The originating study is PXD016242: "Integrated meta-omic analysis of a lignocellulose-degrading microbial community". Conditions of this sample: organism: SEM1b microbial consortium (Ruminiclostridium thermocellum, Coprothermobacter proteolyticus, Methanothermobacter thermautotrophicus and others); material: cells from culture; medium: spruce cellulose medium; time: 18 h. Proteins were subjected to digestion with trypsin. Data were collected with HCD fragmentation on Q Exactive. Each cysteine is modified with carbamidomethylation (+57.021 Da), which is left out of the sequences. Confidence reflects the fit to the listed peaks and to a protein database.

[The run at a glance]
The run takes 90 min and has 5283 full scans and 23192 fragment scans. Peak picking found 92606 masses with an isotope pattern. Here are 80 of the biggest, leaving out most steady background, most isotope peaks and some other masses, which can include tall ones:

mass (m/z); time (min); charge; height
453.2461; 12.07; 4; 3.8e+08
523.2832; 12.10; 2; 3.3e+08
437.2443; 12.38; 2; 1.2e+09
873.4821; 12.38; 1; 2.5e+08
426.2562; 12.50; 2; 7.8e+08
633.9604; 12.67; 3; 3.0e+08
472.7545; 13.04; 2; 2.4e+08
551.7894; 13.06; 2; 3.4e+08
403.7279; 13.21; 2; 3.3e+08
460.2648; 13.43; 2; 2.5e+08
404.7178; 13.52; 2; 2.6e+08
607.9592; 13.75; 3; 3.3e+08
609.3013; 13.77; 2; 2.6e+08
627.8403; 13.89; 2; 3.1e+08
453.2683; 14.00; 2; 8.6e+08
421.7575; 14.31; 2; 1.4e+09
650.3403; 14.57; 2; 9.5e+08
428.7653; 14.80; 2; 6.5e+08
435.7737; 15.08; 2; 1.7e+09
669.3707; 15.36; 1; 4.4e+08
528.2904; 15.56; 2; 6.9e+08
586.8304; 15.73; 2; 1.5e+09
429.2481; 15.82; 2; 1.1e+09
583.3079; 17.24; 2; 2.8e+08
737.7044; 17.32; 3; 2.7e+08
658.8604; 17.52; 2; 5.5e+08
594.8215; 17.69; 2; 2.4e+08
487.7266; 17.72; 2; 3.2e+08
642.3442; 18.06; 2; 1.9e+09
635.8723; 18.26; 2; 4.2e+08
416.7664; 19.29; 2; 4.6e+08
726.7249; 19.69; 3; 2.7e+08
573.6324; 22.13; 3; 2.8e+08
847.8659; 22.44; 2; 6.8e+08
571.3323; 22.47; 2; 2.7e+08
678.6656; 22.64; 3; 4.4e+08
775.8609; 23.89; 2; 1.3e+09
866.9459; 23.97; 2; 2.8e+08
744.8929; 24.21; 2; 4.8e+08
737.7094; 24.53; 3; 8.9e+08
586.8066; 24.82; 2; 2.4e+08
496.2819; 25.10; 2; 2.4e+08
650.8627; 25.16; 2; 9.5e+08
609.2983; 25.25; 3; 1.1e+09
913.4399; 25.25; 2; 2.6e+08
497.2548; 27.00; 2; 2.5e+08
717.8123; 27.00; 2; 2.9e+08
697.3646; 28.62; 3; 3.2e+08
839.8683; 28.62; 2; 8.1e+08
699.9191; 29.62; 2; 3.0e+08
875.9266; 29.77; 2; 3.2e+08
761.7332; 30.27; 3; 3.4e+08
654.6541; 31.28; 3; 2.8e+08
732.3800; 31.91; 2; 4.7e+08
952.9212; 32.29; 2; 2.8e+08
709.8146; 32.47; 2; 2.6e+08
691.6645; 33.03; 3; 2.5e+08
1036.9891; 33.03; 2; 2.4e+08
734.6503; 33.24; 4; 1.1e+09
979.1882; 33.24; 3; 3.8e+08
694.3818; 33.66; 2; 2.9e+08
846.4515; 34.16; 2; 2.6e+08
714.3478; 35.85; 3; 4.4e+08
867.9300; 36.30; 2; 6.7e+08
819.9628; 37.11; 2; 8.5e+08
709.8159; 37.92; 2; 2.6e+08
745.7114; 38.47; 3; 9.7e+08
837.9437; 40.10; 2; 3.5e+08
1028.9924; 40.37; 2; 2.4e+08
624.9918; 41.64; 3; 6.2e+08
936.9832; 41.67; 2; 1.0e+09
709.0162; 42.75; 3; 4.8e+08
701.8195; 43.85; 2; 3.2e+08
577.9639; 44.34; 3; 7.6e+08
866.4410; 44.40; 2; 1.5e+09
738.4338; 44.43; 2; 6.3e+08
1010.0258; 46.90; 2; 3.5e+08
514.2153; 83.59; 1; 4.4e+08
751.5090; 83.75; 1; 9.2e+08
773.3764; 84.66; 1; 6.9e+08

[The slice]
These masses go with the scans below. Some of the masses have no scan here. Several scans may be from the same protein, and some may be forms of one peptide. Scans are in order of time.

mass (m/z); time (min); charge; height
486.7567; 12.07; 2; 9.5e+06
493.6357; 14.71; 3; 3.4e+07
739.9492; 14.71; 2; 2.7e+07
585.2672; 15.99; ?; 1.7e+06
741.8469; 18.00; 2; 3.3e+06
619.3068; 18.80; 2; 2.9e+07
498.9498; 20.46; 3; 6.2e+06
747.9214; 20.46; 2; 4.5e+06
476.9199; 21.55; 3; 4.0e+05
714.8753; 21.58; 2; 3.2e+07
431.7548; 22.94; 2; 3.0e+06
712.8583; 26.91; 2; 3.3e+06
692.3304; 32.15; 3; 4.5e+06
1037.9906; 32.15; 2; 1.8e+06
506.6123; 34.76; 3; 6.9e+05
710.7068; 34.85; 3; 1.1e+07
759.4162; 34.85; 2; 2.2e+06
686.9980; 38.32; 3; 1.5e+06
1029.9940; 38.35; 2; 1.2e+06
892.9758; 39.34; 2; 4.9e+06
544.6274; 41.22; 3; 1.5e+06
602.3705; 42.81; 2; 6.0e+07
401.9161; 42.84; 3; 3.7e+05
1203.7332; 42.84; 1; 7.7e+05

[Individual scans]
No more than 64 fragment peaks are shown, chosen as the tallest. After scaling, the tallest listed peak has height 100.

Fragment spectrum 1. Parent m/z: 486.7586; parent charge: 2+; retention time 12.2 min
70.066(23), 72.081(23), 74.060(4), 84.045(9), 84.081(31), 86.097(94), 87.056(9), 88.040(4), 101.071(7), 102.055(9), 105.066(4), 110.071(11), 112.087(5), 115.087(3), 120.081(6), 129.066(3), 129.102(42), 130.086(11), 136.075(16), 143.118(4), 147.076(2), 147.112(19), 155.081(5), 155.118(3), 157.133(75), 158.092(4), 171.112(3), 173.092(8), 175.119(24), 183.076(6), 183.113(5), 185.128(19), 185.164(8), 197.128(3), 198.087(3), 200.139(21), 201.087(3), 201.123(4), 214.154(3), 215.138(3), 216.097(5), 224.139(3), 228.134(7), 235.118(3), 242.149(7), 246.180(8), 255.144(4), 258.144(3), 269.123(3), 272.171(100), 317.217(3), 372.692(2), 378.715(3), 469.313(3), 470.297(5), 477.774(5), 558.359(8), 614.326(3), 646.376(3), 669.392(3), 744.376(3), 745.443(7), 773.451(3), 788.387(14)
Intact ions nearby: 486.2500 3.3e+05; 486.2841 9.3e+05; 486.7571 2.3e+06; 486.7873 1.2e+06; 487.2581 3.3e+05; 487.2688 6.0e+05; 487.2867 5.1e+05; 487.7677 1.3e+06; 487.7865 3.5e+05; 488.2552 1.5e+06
Annotation:
imm. P: 70.066
imm. L/I: 86.097
imm. N: 87.056
imm. D: 88.040
imm. R-NH3: 112.087
a2: 157.133
y1-NH3: 158.092
y1: 175.119
internal IS-H2O: 183.113
b2: 185.128
internal NI-CO: 200.139
internal IS: 201.123
internal NI: 228.134
y2-NH3: 255.144
y2: 272.171
y5: 614.326
y7: 788.387
What it could be:
  AISSNIDPR [highly likely, 95%]
From: Chorismate synthase (aroC, A3DDD8, Acetivibrio thermocellus)

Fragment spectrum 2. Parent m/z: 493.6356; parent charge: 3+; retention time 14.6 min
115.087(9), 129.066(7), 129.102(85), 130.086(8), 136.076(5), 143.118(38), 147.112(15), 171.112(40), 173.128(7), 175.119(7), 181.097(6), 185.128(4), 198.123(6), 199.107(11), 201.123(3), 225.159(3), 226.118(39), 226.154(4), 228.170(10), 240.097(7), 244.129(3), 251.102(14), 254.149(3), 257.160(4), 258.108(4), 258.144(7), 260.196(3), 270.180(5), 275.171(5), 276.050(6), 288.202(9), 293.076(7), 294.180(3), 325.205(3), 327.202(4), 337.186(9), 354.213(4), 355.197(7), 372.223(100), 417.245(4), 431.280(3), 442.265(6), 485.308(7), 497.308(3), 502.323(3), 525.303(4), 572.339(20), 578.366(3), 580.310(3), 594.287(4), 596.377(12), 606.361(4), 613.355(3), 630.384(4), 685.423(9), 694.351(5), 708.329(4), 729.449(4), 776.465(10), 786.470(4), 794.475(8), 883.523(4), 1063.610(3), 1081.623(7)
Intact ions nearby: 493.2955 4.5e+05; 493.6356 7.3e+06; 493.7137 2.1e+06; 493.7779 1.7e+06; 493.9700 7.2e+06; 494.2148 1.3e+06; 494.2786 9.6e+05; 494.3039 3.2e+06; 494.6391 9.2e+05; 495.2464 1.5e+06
Annotation:
y1-H2O: 129.102
y1-NH3: 130.086
a2: 143.118
y1: 147.112
b2: 171.112
internal IS-CO: 173.128
internal PT-H2O: 181.097
internal PQ-CO: 198.123
internal PT: 199.107
internal IS: 201.123
internal PQ: 226.118
internal KP: 226.154
internal VK: 228.170
y2-H2O: 257.160
y2-NH3: 258.144
b3: 270.180
y2: 275.171
internal KPT: 327.202
y3-H2O: 354.213
y3-NH3: 355.197
y3: 372.223
y8++: 442.265
y4: 485.308
y5: 572.339
b6-H2O: 578.366
b6: 596.377
y6: 685.423
b8-H2O: 776.465
y7: 786.470
b8: 794.475
y8: 883.523
y10-H2O: 1063.610
y10: 1081.623
What it could be:
  VAVKPTPTISIPQK [almost certain, 99%]
From: Chorismate synthase (aroC, A3DDD8, Acetivibrio thermocellus)

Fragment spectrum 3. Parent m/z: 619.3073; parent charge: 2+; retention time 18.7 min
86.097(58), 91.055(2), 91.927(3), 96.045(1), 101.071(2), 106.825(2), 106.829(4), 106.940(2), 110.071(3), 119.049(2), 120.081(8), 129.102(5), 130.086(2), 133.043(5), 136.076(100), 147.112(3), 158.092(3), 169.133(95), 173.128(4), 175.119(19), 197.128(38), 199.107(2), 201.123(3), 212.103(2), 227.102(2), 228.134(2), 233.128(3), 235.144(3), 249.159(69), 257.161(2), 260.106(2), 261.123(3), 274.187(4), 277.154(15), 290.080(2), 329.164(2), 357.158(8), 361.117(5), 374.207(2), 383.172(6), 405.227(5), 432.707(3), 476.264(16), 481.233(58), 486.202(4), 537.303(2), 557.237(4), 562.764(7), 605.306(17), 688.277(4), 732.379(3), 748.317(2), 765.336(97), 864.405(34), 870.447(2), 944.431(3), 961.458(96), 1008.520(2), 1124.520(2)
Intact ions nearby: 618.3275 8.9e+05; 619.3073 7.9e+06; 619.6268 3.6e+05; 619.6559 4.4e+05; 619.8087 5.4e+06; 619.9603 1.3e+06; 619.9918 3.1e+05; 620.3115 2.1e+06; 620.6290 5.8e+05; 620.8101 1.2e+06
Annotation:
imm. L/I: 86.097
imm. C(cam): 133.043
imm. Y: 136.076
y1-NH3: 158.092
internal PV-CO: 169.133
y1: 175.119
internal PV: 197.128
internal YP-CO: 233.128
a2: 249.159
y2-NH3: 257.161
internal VC: 260.106
internal YP: 261.123
y2: 274.187
b2: 277.154
internal CE: 290.080
internal PVC: 357.158
internal CEA: 361.117
b3: 374.207
y6++: 383.172
y3: 405.227
y7++: 432.707
y4: 476.264
y8++: 481.233
internal PVCE: 486.202
internal PVCEA: 557.237
y9++: 562.764
y5: 605.306
internal PVCEAM: 688.277
y6-NH3: 748.317
y6: 765.336
y7: 864.405
y8-NH3: 944.431
y8: 961.458
y9: 1124.520
What it could be:
  IYPVCEAMVR [almost certain, 99%]
From: Chorismate synthase (aroC, A3DDD8, Acetivibrio thermocellus)

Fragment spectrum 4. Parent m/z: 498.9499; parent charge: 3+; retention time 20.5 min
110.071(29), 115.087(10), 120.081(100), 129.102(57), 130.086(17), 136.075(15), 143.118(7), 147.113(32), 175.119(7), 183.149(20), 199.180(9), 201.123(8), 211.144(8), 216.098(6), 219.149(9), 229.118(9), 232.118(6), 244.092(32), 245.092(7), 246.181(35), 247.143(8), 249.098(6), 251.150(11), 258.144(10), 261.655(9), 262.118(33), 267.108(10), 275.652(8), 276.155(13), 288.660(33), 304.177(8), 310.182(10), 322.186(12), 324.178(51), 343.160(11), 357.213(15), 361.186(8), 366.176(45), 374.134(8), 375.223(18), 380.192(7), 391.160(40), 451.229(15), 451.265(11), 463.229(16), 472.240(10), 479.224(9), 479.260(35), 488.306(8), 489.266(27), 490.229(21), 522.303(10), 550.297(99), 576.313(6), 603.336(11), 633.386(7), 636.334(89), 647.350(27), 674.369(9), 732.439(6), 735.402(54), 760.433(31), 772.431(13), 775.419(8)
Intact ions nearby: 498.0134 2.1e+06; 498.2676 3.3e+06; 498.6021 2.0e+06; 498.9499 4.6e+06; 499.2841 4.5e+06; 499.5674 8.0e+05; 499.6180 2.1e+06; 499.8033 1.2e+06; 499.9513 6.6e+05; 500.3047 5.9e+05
Annotation:
imm. H: 110.071
imm. F: 120.081
y1-H2O: 129.102
y1-NH3: 130.086
y1: 147.113
internal PI-CO: 183.149
a2: 201.123
internal PI: 211.144
internal NE-CO: 216.098
internal VF-CO: 219.149
b2: 229.118
internal NE: 244.092
y2: 246.181
internal VF: 247.143
internal EH-H2O: 249.098
internal HL: 251.150
internal FN: 262.118
internal EH: 267.108
b5++: 275.652
internal HLA: 322.186
b6++: 324.178
internal NEV: 343.160
y3-H2O: 357.213
internal VFN: 361.186
b3: 366.176
y3: 375.223
internal EHL: 380.192
internal FNE: 391.160
internal EHLA: 451.229
a4: 451.265
y4-NH3: 472.240
b4: 479.260
y4: 489.266
internal VFNE: 490.229
a5: 522.303
b5: 550.297
y5: 636.334
b6: 647.350
a7: 732.439
y6: 735.402
b7: 760.433
What it could be:
  VEHLAPIVFNEVK [almost certain, 99%]
From: Citrate synthase (prpC, L7VRG3, Thermoclostridium stercorarium)

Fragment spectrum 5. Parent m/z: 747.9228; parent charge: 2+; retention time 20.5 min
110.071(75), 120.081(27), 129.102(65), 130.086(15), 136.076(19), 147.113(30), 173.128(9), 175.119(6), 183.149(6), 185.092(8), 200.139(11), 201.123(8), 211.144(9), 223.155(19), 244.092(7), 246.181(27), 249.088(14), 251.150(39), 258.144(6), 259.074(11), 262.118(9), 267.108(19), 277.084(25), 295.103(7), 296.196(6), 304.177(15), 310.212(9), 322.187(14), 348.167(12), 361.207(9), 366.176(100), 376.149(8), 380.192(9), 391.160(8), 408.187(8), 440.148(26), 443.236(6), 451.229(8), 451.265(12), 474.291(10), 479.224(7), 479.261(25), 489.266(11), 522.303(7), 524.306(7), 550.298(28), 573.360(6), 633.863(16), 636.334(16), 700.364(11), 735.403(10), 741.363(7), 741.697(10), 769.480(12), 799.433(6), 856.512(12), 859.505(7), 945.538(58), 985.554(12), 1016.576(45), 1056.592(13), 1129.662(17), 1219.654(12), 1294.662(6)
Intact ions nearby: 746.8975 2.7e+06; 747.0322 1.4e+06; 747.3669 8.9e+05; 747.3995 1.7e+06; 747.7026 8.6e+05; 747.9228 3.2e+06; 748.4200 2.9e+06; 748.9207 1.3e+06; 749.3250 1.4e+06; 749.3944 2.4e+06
Same neutral mass as scan 4, at another charge and at about the same time. Shared peaks include that scan's b3, b4, b5, y1, y2, y4, y5 and y6.
Annotation:
imm. H: 110.071
imm. F: 120.081
y1-H2O: 129.102
y1-NH3: 130.086
y1: 147.113
internal PI-CO: 183.149
a2: 201.123
internal PI: 211.144
internal HL-CO: 223.155
internal NE: 244.092
y2: 246.181
internal HL: 251.150
internal FN: 262.118
internal EH: 267.108
internal PIV: 310.212
internal HLA: 322.187
b3-H2O: 348.167
b3: 366.176
internal EHL: 380.192
internal FNE: 391.160
internal EHLA: 451.229
a4: 451.265
b4: 479.261
y4: 489.266
a5: 522.303
b5: 550.298
y11++: 633.863
y5: 636.334
internal PIVFNE: 700.364
y6: 735.403
b8: 859.505
y8: 945.538
y9: 1016.576
y10: 1129.662
What it could be:
  VEHLAPIVFNEVK [almost certain, 99%]
From: Citrate synthase (prpC, L7VRG3, Thermoclostridium stercorarium)

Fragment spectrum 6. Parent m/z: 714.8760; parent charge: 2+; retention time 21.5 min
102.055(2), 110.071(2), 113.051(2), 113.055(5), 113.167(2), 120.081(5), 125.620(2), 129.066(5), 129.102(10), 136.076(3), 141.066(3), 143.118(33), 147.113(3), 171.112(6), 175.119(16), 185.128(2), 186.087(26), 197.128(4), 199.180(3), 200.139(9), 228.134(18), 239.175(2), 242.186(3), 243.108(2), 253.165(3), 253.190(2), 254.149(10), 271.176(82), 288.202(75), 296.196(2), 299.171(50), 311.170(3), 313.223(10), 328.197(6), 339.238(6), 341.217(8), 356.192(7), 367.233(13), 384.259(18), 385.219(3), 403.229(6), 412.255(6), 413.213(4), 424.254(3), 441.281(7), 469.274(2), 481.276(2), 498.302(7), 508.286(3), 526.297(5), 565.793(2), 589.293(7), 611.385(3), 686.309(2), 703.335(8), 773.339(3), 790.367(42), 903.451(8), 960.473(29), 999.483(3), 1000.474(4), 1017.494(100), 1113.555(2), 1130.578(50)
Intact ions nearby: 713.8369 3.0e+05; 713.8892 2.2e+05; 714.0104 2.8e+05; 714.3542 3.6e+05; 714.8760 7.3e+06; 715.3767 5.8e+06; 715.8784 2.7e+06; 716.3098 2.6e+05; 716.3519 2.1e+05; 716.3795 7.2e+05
Annotation:
imm. E: 102.055
b2: 129.066
internal GI-CO: 143.118
internal GI: 171.112
y1: 175.119
b3: 186.087
internal GGI: 228.134
y2-NH3: 271.176
y2: 288.202
b4: 299.171
internal GGIL: 341.217
a5: 384.259
y3-H2O: 385.219
y3: 403.229
b5: 412.255
a6: 441.281
b6: 469.274
a7: 498.302
b7-H2O: 508.286
b7: 526.297
y11++: 565.793
y5: 589.293
y6-NH3: 686.309
y6: 703.335
y7-NH3: 773.339
y7: 790.367
y8: 903.451
y9: 960.473
y10-H2O: 999.483
y10-NH3: 1000.474
y10: 1017.494
y11-NH3: 1113.555
y11: 1130.578
What it could be:
  AGGILGGISNGEDIR [almost certain, 99%]
From: Chorismate synthase (aroC, A3DDD8, Acetivibrio thermocellus)

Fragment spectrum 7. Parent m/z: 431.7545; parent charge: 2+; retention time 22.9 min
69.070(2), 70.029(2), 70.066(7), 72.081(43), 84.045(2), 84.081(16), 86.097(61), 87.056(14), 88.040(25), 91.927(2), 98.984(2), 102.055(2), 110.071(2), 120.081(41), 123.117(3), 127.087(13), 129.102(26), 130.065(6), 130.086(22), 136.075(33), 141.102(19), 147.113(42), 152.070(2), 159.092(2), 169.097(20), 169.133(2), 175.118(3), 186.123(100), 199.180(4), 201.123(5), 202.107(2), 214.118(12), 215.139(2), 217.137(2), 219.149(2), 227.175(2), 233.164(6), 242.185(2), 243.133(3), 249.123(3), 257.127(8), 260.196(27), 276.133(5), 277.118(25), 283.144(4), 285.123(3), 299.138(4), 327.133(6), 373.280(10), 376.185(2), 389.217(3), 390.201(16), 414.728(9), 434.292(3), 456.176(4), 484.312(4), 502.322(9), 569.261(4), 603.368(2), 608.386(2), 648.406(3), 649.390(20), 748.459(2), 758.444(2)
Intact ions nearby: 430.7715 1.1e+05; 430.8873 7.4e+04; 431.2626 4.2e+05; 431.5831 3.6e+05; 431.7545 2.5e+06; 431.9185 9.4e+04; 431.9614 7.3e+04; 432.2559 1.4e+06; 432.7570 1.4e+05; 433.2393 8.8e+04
Annotation: -
What it could be: no reliable match

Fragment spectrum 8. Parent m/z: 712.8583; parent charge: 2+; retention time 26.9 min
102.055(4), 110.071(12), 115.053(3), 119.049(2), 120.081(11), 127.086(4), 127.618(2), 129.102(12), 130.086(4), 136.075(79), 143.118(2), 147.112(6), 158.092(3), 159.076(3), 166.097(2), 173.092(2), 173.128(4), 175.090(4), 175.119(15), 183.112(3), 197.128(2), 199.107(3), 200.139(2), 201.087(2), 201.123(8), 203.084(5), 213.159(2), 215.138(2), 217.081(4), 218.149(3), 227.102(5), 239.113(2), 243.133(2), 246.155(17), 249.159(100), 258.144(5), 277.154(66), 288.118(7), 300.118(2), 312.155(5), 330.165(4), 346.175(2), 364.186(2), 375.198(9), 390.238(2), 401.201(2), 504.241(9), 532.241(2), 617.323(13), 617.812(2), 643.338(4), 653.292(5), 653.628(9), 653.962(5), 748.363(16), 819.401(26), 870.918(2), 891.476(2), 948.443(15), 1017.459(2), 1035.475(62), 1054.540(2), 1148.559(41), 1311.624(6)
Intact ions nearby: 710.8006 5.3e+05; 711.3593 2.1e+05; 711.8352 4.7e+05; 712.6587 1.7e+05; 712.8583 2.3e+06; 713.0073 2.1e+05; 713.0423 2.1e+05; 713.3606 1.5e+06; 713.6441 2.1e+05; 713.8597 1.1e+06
Annotation:
imm. E: 102.055
imm. Y: 136.075
y1-NH3: 158.092
internal EA-CO: 173.092
y1: 175.119
internal EA: 201.087
internal LV: 213.159
y2: 246.155
a2: 249.159
b2: 277.154
y3: 375.198
b3: 390.238
y4: 504.241
y9-H2O: 1017.459
y9: 1035.475
y10: 1148.559
y11: 1311.624
What it could be:
  LYLVLGM[+15.9949]DEEAR [about even, 60%]
  LYVLLGM[+15.9949]DEEAR [less likely, 5%]

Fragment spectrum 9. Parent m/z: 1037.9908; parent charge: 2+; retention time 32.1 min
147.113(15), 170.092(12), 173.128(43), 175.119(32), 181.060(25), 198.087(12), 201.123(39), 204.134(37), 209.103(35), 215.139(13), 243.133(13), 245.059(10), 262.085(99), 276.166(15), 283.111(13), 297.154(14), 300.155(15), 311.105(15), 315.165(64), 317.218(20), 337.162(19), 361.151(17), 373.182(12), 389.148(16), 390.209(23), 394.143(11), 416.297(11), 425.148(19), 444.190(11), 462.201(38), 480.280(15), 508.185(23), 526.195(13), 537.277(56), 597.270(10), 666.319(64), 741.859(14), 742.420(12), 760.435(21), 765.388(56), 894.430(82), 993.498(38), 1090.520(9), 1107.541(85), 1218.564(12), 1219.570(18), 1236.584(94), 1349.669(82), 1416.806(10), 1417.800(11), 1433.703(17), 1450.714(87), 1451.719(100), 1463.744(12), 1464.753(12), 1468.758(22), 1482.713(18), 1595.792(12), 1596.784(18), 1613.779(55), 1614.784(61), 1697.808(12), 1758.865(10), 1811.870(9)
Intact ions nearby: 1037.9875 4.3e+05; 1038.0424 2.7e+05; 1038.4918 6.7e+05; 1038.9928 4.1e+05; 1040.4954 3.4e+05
Annotation:
a2: 173.128
y1: 175.119
b2: 201.123
internal TL: 215.139
internal LE: 243.133
internal NM[+15.9949]: 262.085
y2: 276.166
internal M[+15.9949]Y-CO: 283.111
b3-H2O: 297.154
internal M[+15.9949]Y: 311.105
b3: 315.165
internal VNM[+15.9949]: 361.151
y3-NH3: 373.182
y3: 390.209
internal NM[+15.9949]Y: 425.148
b4-H2O: 444.190
b4: 462.201
internal NM[+15.9949]YT: 526.195
y4: 537.277
y5: 666.319
y6: 765.388
y7: 894.430
y8: 993.498
y9-NH3: 1090.520
y9: 1107.541
y10-H2O: 1218.564
y10-H2O iso1: 1219.570
y10: 1236.584
y11: 1349.669
y12: 1450.714
y12 iso1: 1451.719
y13: 1613.779
y13 iso1: 1614.784
What it could be:
  TVNM[+15.9949]YTLENVEVEFNTR [almost certain, 99%]
From: Chorismate synthase (aroC, A3DDD8, Acetivibrio thermocellus)

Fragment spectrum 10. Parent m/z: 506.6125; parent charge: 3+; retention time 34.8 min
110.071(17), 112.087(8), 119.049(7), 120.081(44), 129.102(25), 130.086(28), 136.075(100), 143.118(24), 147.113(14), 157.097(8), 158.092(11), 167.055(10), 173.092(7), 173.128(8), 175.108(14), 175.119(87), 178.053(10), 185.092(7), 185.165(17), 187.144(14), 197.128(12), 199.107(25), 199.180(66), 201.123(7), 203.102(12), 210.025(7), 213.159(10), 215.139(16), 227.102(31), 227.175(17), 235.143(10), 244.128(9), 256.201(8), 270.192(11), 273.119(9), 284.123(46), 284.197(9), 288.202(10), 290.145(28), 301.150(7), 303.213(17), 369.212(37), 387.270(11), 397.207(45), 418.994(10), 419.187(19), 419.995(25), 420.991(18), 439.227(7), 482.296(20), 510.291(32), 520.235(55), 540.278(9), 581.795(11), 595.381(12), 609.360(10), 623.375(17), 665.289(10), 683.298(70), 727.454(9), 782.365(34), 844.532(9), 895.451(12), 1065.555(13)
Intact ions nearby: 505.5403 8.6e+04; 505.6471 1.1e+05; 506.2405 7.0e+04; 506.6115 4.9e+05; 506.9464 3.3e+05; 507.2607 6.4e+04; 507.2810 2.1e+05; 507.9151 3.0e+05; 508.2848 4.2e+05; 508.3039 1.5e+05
Annotation:
imm. R-NH3: 112.087
imm. Y: 136.075
y1-NH3: 158.092
y1: 175.119
internal IV-CO: 185.165
internal PE-CO: 199.107
a2: 199.180
internal IV: 213.159
internal PE: 227.102
b2: 227.175
y2-NH3: 273.119
internal PEG: 284.123
internal GLI: 284.197
y2: 290.145
internal LPEG: 397.207
y3: 419.187
y7-H2O++: 439.227
a5: 482.296
b5: 510.291
y4: 520.235
a6: 595.381
internal PEGLIV: 609.360
b6: 623.375
y5-H2O: 665.289
y5: 683.298
y6: 782.365
y7: 895.451
y9: 1065.555
What it could be:
  LLPEGLIVYTEDR [almost certain, 99%]
From: Carboxyl-terminal protease (Cthe_1857, A3DGJ9, Acetivibrio thermocellus)

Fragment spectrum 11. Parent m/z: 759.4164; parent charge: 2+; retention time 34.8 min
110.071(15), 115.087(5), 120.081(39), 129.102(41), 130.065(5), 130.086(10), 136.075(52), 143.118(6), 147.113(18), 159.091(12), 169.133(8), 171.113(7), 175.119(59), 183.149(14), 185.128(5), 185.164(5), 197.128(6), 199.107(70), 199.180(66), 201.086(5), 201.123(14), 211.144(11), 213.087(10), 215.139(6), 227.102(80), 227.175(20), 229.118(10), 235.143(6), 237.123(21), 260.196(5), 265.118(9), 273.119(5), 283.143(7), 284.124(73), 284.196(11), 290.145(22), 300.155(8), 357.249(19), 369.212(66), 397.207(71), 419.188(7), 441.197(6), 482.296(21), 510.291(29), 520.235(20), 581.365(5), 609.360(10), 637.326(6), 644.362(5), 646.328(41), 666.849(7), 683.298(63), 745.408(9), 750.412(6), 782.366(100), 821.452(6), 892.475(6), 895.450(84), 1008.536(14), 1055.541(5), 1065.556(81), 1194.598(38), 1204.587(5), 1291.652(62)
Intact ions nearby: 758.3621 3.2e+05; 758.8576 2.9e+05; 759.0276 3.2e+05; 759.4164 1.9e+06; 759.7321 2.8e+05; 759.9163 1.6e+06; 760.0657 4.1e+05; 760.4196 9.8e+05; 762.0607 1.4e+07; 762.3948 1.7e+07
Same neutral mass as scan 10, in a different charge state and at about the same time. Shared peaks include that scan's y1, y2, y3, y4, y5, y6, y7 and y9.
Annotation:
imm. Y: 136.075
internal GL-CO: 143.118
internal GL: 171.113
y1: 175.119
internal LP-CO: 183.149
internal PE-CO: 199.107
a2: 199.180
internal LP: 211.144
internal PE: 227.102
b2: 227.175
internal YT-CO: 237.123
internal YT: 265.118
y2-NH3: 273.119
internal PEG: 284.124
internal GLI: 284.196
y2: 290.145
internal EGL: 300.155
internal LPEG: 397.207
y3: 419.188
a5: 482.296
b5: 510.291
y4: 520.235
internal PEGLIV: 609.360
y11-H2O++: 637.326
y11++: 646.328
y5: 683.298
precursor-H2O++: 750.412
y6: 782.366
y7: 895.450
y8: 1008.536
y9: 1065.556
y10: 1194.598
y11: 1291.652
What it could be:
  LLPEGLIVYTEDR [almost certain, 99%]
From: Carboxyl-terminal protease (Cthe_1857, A3DGJ9, Acetivibrio thermocellus)

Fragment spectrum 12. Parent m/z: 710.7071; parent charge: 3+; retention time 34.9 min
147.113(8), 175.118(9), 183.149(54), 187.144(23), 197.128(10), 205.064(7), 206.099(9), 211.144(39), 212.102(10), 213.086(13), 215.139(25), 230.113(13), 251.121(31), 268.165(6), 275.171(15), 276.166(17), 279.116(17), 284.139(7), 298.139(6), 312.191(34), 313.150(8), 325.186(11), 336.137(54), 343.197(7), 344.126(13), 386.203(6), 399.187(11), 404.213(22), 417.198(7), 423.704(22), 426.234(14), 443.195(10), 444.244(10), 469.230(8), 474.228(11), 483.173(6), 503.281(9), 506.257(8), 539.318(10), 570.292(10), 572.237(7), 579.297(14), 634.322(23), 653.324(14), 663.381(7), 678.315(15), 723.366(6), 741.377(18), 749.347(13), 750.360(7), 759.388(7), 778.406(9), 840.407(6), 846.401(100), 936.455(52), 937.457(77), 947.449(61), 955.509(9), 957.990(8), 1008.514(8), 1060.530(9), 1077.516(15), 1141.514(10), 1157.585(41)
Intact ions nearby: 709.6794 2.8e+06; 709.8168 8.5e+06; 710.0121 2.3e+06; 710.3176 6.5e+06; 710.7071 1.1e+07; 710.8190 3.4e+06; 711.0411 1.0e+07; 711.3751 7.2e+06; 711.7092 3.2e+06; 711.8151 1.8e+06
Annotation:
y1: 175.118
a2: 187.144
b2-H2O: 197.128
b2: 215.139
y5: 663.381
y6: 778.406
What it could be:
  ITVFRPSEGTYVDFDIIR at M+2 [about even, 55%]
From: Carboxyl-terminal protease (Cthe_1857, A3DGJ9, Acetivibrio thermocellus), if the peptide is right

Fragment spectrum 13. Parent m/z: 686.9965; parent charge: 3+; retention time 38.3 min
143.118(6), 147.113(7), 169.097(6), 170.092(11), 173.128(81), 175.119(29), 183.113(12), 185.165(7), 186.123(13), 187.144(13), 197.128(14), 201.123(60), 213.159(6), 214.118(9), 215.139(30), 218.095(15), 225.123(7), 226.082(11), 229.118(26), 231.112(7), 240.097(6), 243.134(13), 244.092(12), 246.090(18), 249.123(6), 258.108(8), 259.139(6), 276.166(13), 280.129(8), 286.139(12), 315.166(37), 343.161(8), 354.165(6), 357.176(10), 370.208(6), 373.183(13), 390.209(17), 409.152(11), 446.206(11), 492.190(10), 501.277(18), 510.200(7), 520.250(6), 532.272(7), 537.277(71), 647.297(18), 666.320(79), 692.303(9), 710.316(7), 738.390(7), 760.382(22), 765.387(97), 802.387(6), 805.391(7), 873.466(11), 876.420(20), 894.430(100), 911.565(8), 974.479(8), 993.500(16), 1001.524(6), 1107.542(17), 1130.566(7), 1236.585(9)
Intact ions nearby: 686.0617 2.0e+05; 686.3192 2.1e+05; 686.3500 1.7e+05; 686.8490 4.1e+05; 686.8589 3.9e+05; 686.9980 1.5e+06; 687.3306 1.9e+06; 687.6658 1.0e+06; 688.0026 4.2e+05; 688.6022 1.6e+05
Against scan 9, the neutral mass is about 16.00 Da lighter. Shared peaks include that scan's y3, y4, y5, y6, y7, y8, y9 and y10. Moved by the same mass: that scan's b4 to 446.206.
Annotation:
a2: 173.128
y1: 175.119
b2-H2O: 183.113
internal VN-CO: 186.123
internal TL-CO: 187.144
internal TL-H2O: 197.128
b2: 201.123
internal VN: 214.118
internal TL: 215.139
internal NM-CO: 218.095
internal LE-H2O: 225.123
internal EN-H2O: 226.082
internal VE: 229.118
internal LE: 243.134
internal EN: 244.092
internal NM: 246.090
y2-NH3: 259.139
y2: 276.166
b3: 315.166
internal ENV: 343.161
internal LEN: 357.176
y3-NH3: 373.183
y3: 390.209
internal NMY: 409.152
b4: 446.206
internal NMYT: 510.200
y4-NH3: 520.250
y4: 537.277
y5: 666.320
b6-H2O: 692.303
b6: 710.316
y6: 765.387
b7-H2O: 805.391
y7-H2O: 876.420
y7: 894.430
y8: 993.500
y9: 1107.542
y10: 1236.585
What it could be:
  TVNMYTLENVEVEFNTR [almost certain, 99%]
From: Chorismate synthase (aroC, A3DDD8, Acetivibrio thermocellus)

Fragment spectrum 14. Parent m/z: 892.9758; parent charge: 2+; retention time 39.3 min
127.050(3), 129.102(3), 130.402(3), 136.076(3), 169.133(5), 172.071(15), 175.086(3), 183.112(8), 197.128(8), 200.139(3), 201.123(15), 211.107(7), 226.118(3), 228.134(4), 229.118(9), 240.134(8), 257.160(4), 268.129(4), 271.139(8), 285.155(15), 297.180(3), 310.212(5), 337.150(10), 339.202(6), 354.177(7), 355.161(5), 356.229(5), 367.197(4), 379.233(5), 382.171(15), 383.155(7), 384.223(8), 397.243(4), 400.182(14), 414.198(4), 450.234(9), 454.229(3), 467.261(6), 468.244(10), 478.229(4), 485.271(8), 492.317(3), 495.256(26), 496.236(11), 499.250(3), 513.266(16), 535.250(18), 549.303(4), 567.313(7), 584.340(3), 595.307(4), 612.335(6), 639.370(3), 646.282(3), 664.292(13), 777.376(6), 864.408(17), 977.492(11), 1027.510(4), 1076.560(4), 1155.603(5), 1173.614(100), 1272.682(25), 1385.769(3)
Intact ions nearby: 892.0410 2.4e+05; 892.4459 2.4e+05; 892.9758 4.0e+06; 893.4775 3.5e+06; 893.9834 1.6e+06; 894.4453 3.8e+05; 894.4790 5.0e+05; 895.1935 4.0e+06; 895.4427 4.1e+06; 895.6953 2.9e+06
Annotation: -
What it could be: unassigned

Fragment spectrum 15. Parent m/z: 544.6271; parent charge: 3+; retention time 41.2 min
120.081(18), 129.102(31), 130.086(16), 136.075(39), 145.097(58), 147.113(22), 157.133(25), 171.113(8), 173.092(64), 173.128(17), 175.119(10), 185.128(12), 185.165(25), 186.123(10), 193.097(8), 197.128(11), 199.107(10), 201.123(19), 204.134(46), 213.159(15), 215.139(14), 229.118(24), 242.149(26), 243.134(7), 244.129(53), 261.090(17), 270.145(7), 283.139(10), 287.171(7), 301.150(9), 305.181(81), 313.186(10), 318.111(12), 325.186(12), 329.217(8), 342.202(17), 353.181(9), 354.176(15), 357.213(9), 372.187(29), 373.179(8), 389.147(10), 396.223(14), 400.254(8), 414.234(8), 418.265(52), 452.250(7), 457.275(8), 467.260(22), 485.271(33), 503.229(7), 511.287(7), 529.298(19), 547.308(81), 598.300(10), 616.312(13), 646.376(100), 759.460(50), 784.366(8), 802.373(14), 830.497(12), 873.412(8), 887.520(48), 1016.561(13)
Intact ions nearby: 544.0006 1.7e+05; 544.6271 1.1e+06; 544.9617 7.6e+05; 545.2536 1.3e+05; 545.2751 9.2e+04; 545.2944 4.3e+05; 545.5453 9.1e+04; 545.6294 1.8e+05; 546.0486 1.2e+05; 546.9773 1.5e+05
Annotation: -
What it could be: not identified

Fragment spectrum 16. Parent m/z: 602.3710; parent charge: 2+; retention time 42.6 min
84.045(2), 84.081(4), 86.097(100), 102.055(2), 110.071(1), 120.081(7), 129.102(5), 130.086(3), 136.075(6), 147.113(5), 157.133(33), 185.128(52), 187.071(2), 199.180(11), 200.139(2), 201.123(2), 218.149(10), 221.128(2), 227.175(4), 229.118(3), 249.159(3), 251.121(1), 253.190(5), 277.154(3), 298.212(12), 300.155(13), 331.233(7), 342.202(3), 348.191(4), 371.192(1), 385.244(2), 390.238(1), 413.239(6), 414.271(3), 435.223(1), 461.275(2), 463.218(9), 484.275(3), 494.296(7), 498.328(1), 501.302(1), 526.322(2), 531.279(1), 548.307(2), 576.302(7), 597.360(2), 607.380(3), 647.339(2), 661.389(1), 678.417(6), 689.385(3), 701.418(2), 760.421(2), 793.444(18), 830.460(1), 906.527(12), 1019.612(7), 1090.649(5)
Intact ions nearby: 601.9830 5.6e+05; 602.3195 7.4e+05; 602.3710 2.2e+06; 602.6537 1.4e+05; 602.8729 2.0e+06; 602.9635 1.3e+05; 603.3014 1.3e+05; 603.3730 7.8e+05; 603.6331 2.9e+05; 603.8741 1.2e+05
Annotation:
imm. K-NH3: 84.081
imm. L/I: 86.097
y1-H2O: 129.102
y1-NH3: 130.086
imm. Y: 136.075
y1: 147.113
a2: 157.133
b2: 185.128
internal DA: 187.071
internal LL-CO: 199.180
y2-H2O: 200.139
y2-NH3: 201.123
y2: 218.149
internal LL: 227.175
internal LD: 229.118
internal LY-CO: 249.159
internal LY: 277.154
b3: 298.212
internal LDA: 300.155
y3: 331.233
internal LLD: 342.202
internal ALY: 348.191
internal LYI: 390.238
internal ALLD: 413.239
internal ALYI: 461.275
internal DALY: 463.218
y4: 494.296
a5: 498.328
y9-H2O++: 501.302
b5: 526.322
b6: 597.360
y5: 607.380
y6-NH3: 661.389
y6: 678.417
y7: 793.444
y8: 906.527
y9: 1019.612
y10: 1090.649
What it could be:
  IALLDALYIAK [almost certain, 99%]
From: Chorismate synthase (aroC, A3DDD8, Acetivibrio thermocellus)

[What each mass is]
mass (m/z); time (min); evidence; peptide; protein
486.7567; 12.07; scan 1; AISSNIDPR; aroC
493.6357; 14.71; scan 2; VAVKPTPTISIPQK; aroC
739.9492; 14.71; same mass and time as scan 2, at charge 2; VAVKPTPTISIPQK; aroC
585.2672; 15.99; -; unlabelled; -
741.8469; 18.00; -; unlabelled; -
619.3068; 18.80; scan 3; IYPVCEAMVR; aroC
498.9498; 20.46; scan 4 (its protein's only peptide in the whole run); VEHLAPIVFNEVK; prpC (rests on one peptide)
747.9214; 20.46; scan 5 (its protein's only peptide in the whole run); VEHLAPIVFNEVK; prpC (rests on one peptide)
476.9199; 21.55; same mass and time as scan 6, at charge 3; AGGILGGISNGEDIR; aroC
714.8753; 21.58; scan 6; AGGILGGISNGEDIR; aroC
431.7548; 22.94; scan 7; unlabelled; -
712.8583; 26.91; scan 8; LYLVLGM[+15.9949]DEEAR (uncertain); -
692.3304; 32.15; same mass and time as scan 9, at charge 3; TVNM[+15.9949]YTLENVEVEFNTR; aroC
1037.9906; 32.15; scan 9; TVNM[+15.9949]YTLENVEVEFNTR; aroC
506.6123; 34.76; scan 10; LLPEGLIVYTEDR; Carboxyl-terminal protease (A3DGJ9)
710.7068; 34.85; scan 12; ITVFRPSEGTYVDFDIIR at M+2 (uncertain); Carboxyl-terminal protease (A3DGJ9), if the peptide is right
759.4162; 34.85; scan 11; LLPEGLIVYTEDR; Carboxyl-terminal protease (A3DGJ9)
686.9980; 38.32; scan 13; TVNMYTLENVEVEFNTR; aroC
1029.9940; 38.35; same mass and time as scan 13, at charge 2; TVNMYTLENVEVEFNTR; aroC
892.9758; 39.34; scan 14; unlabelled; -
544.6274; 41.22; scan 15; unlabelled; -
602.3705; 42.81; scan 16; IALLDALYIAK; aroC
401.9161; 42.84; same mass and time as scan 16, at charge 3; IALLDALYIAK; aroC
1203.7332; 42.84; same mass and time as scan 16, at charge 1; IALLDALYIAK; aroC

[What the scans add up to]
- Scans 1, 2, 3, 6, 9, 13 and 16: 6 peptides of Chorismate synthase (aroC, A3DDD8, Acetivibrio thermocellus). These scans cover residues 302-316, 319-349, 358-378 and 382-390 of its 394 residues.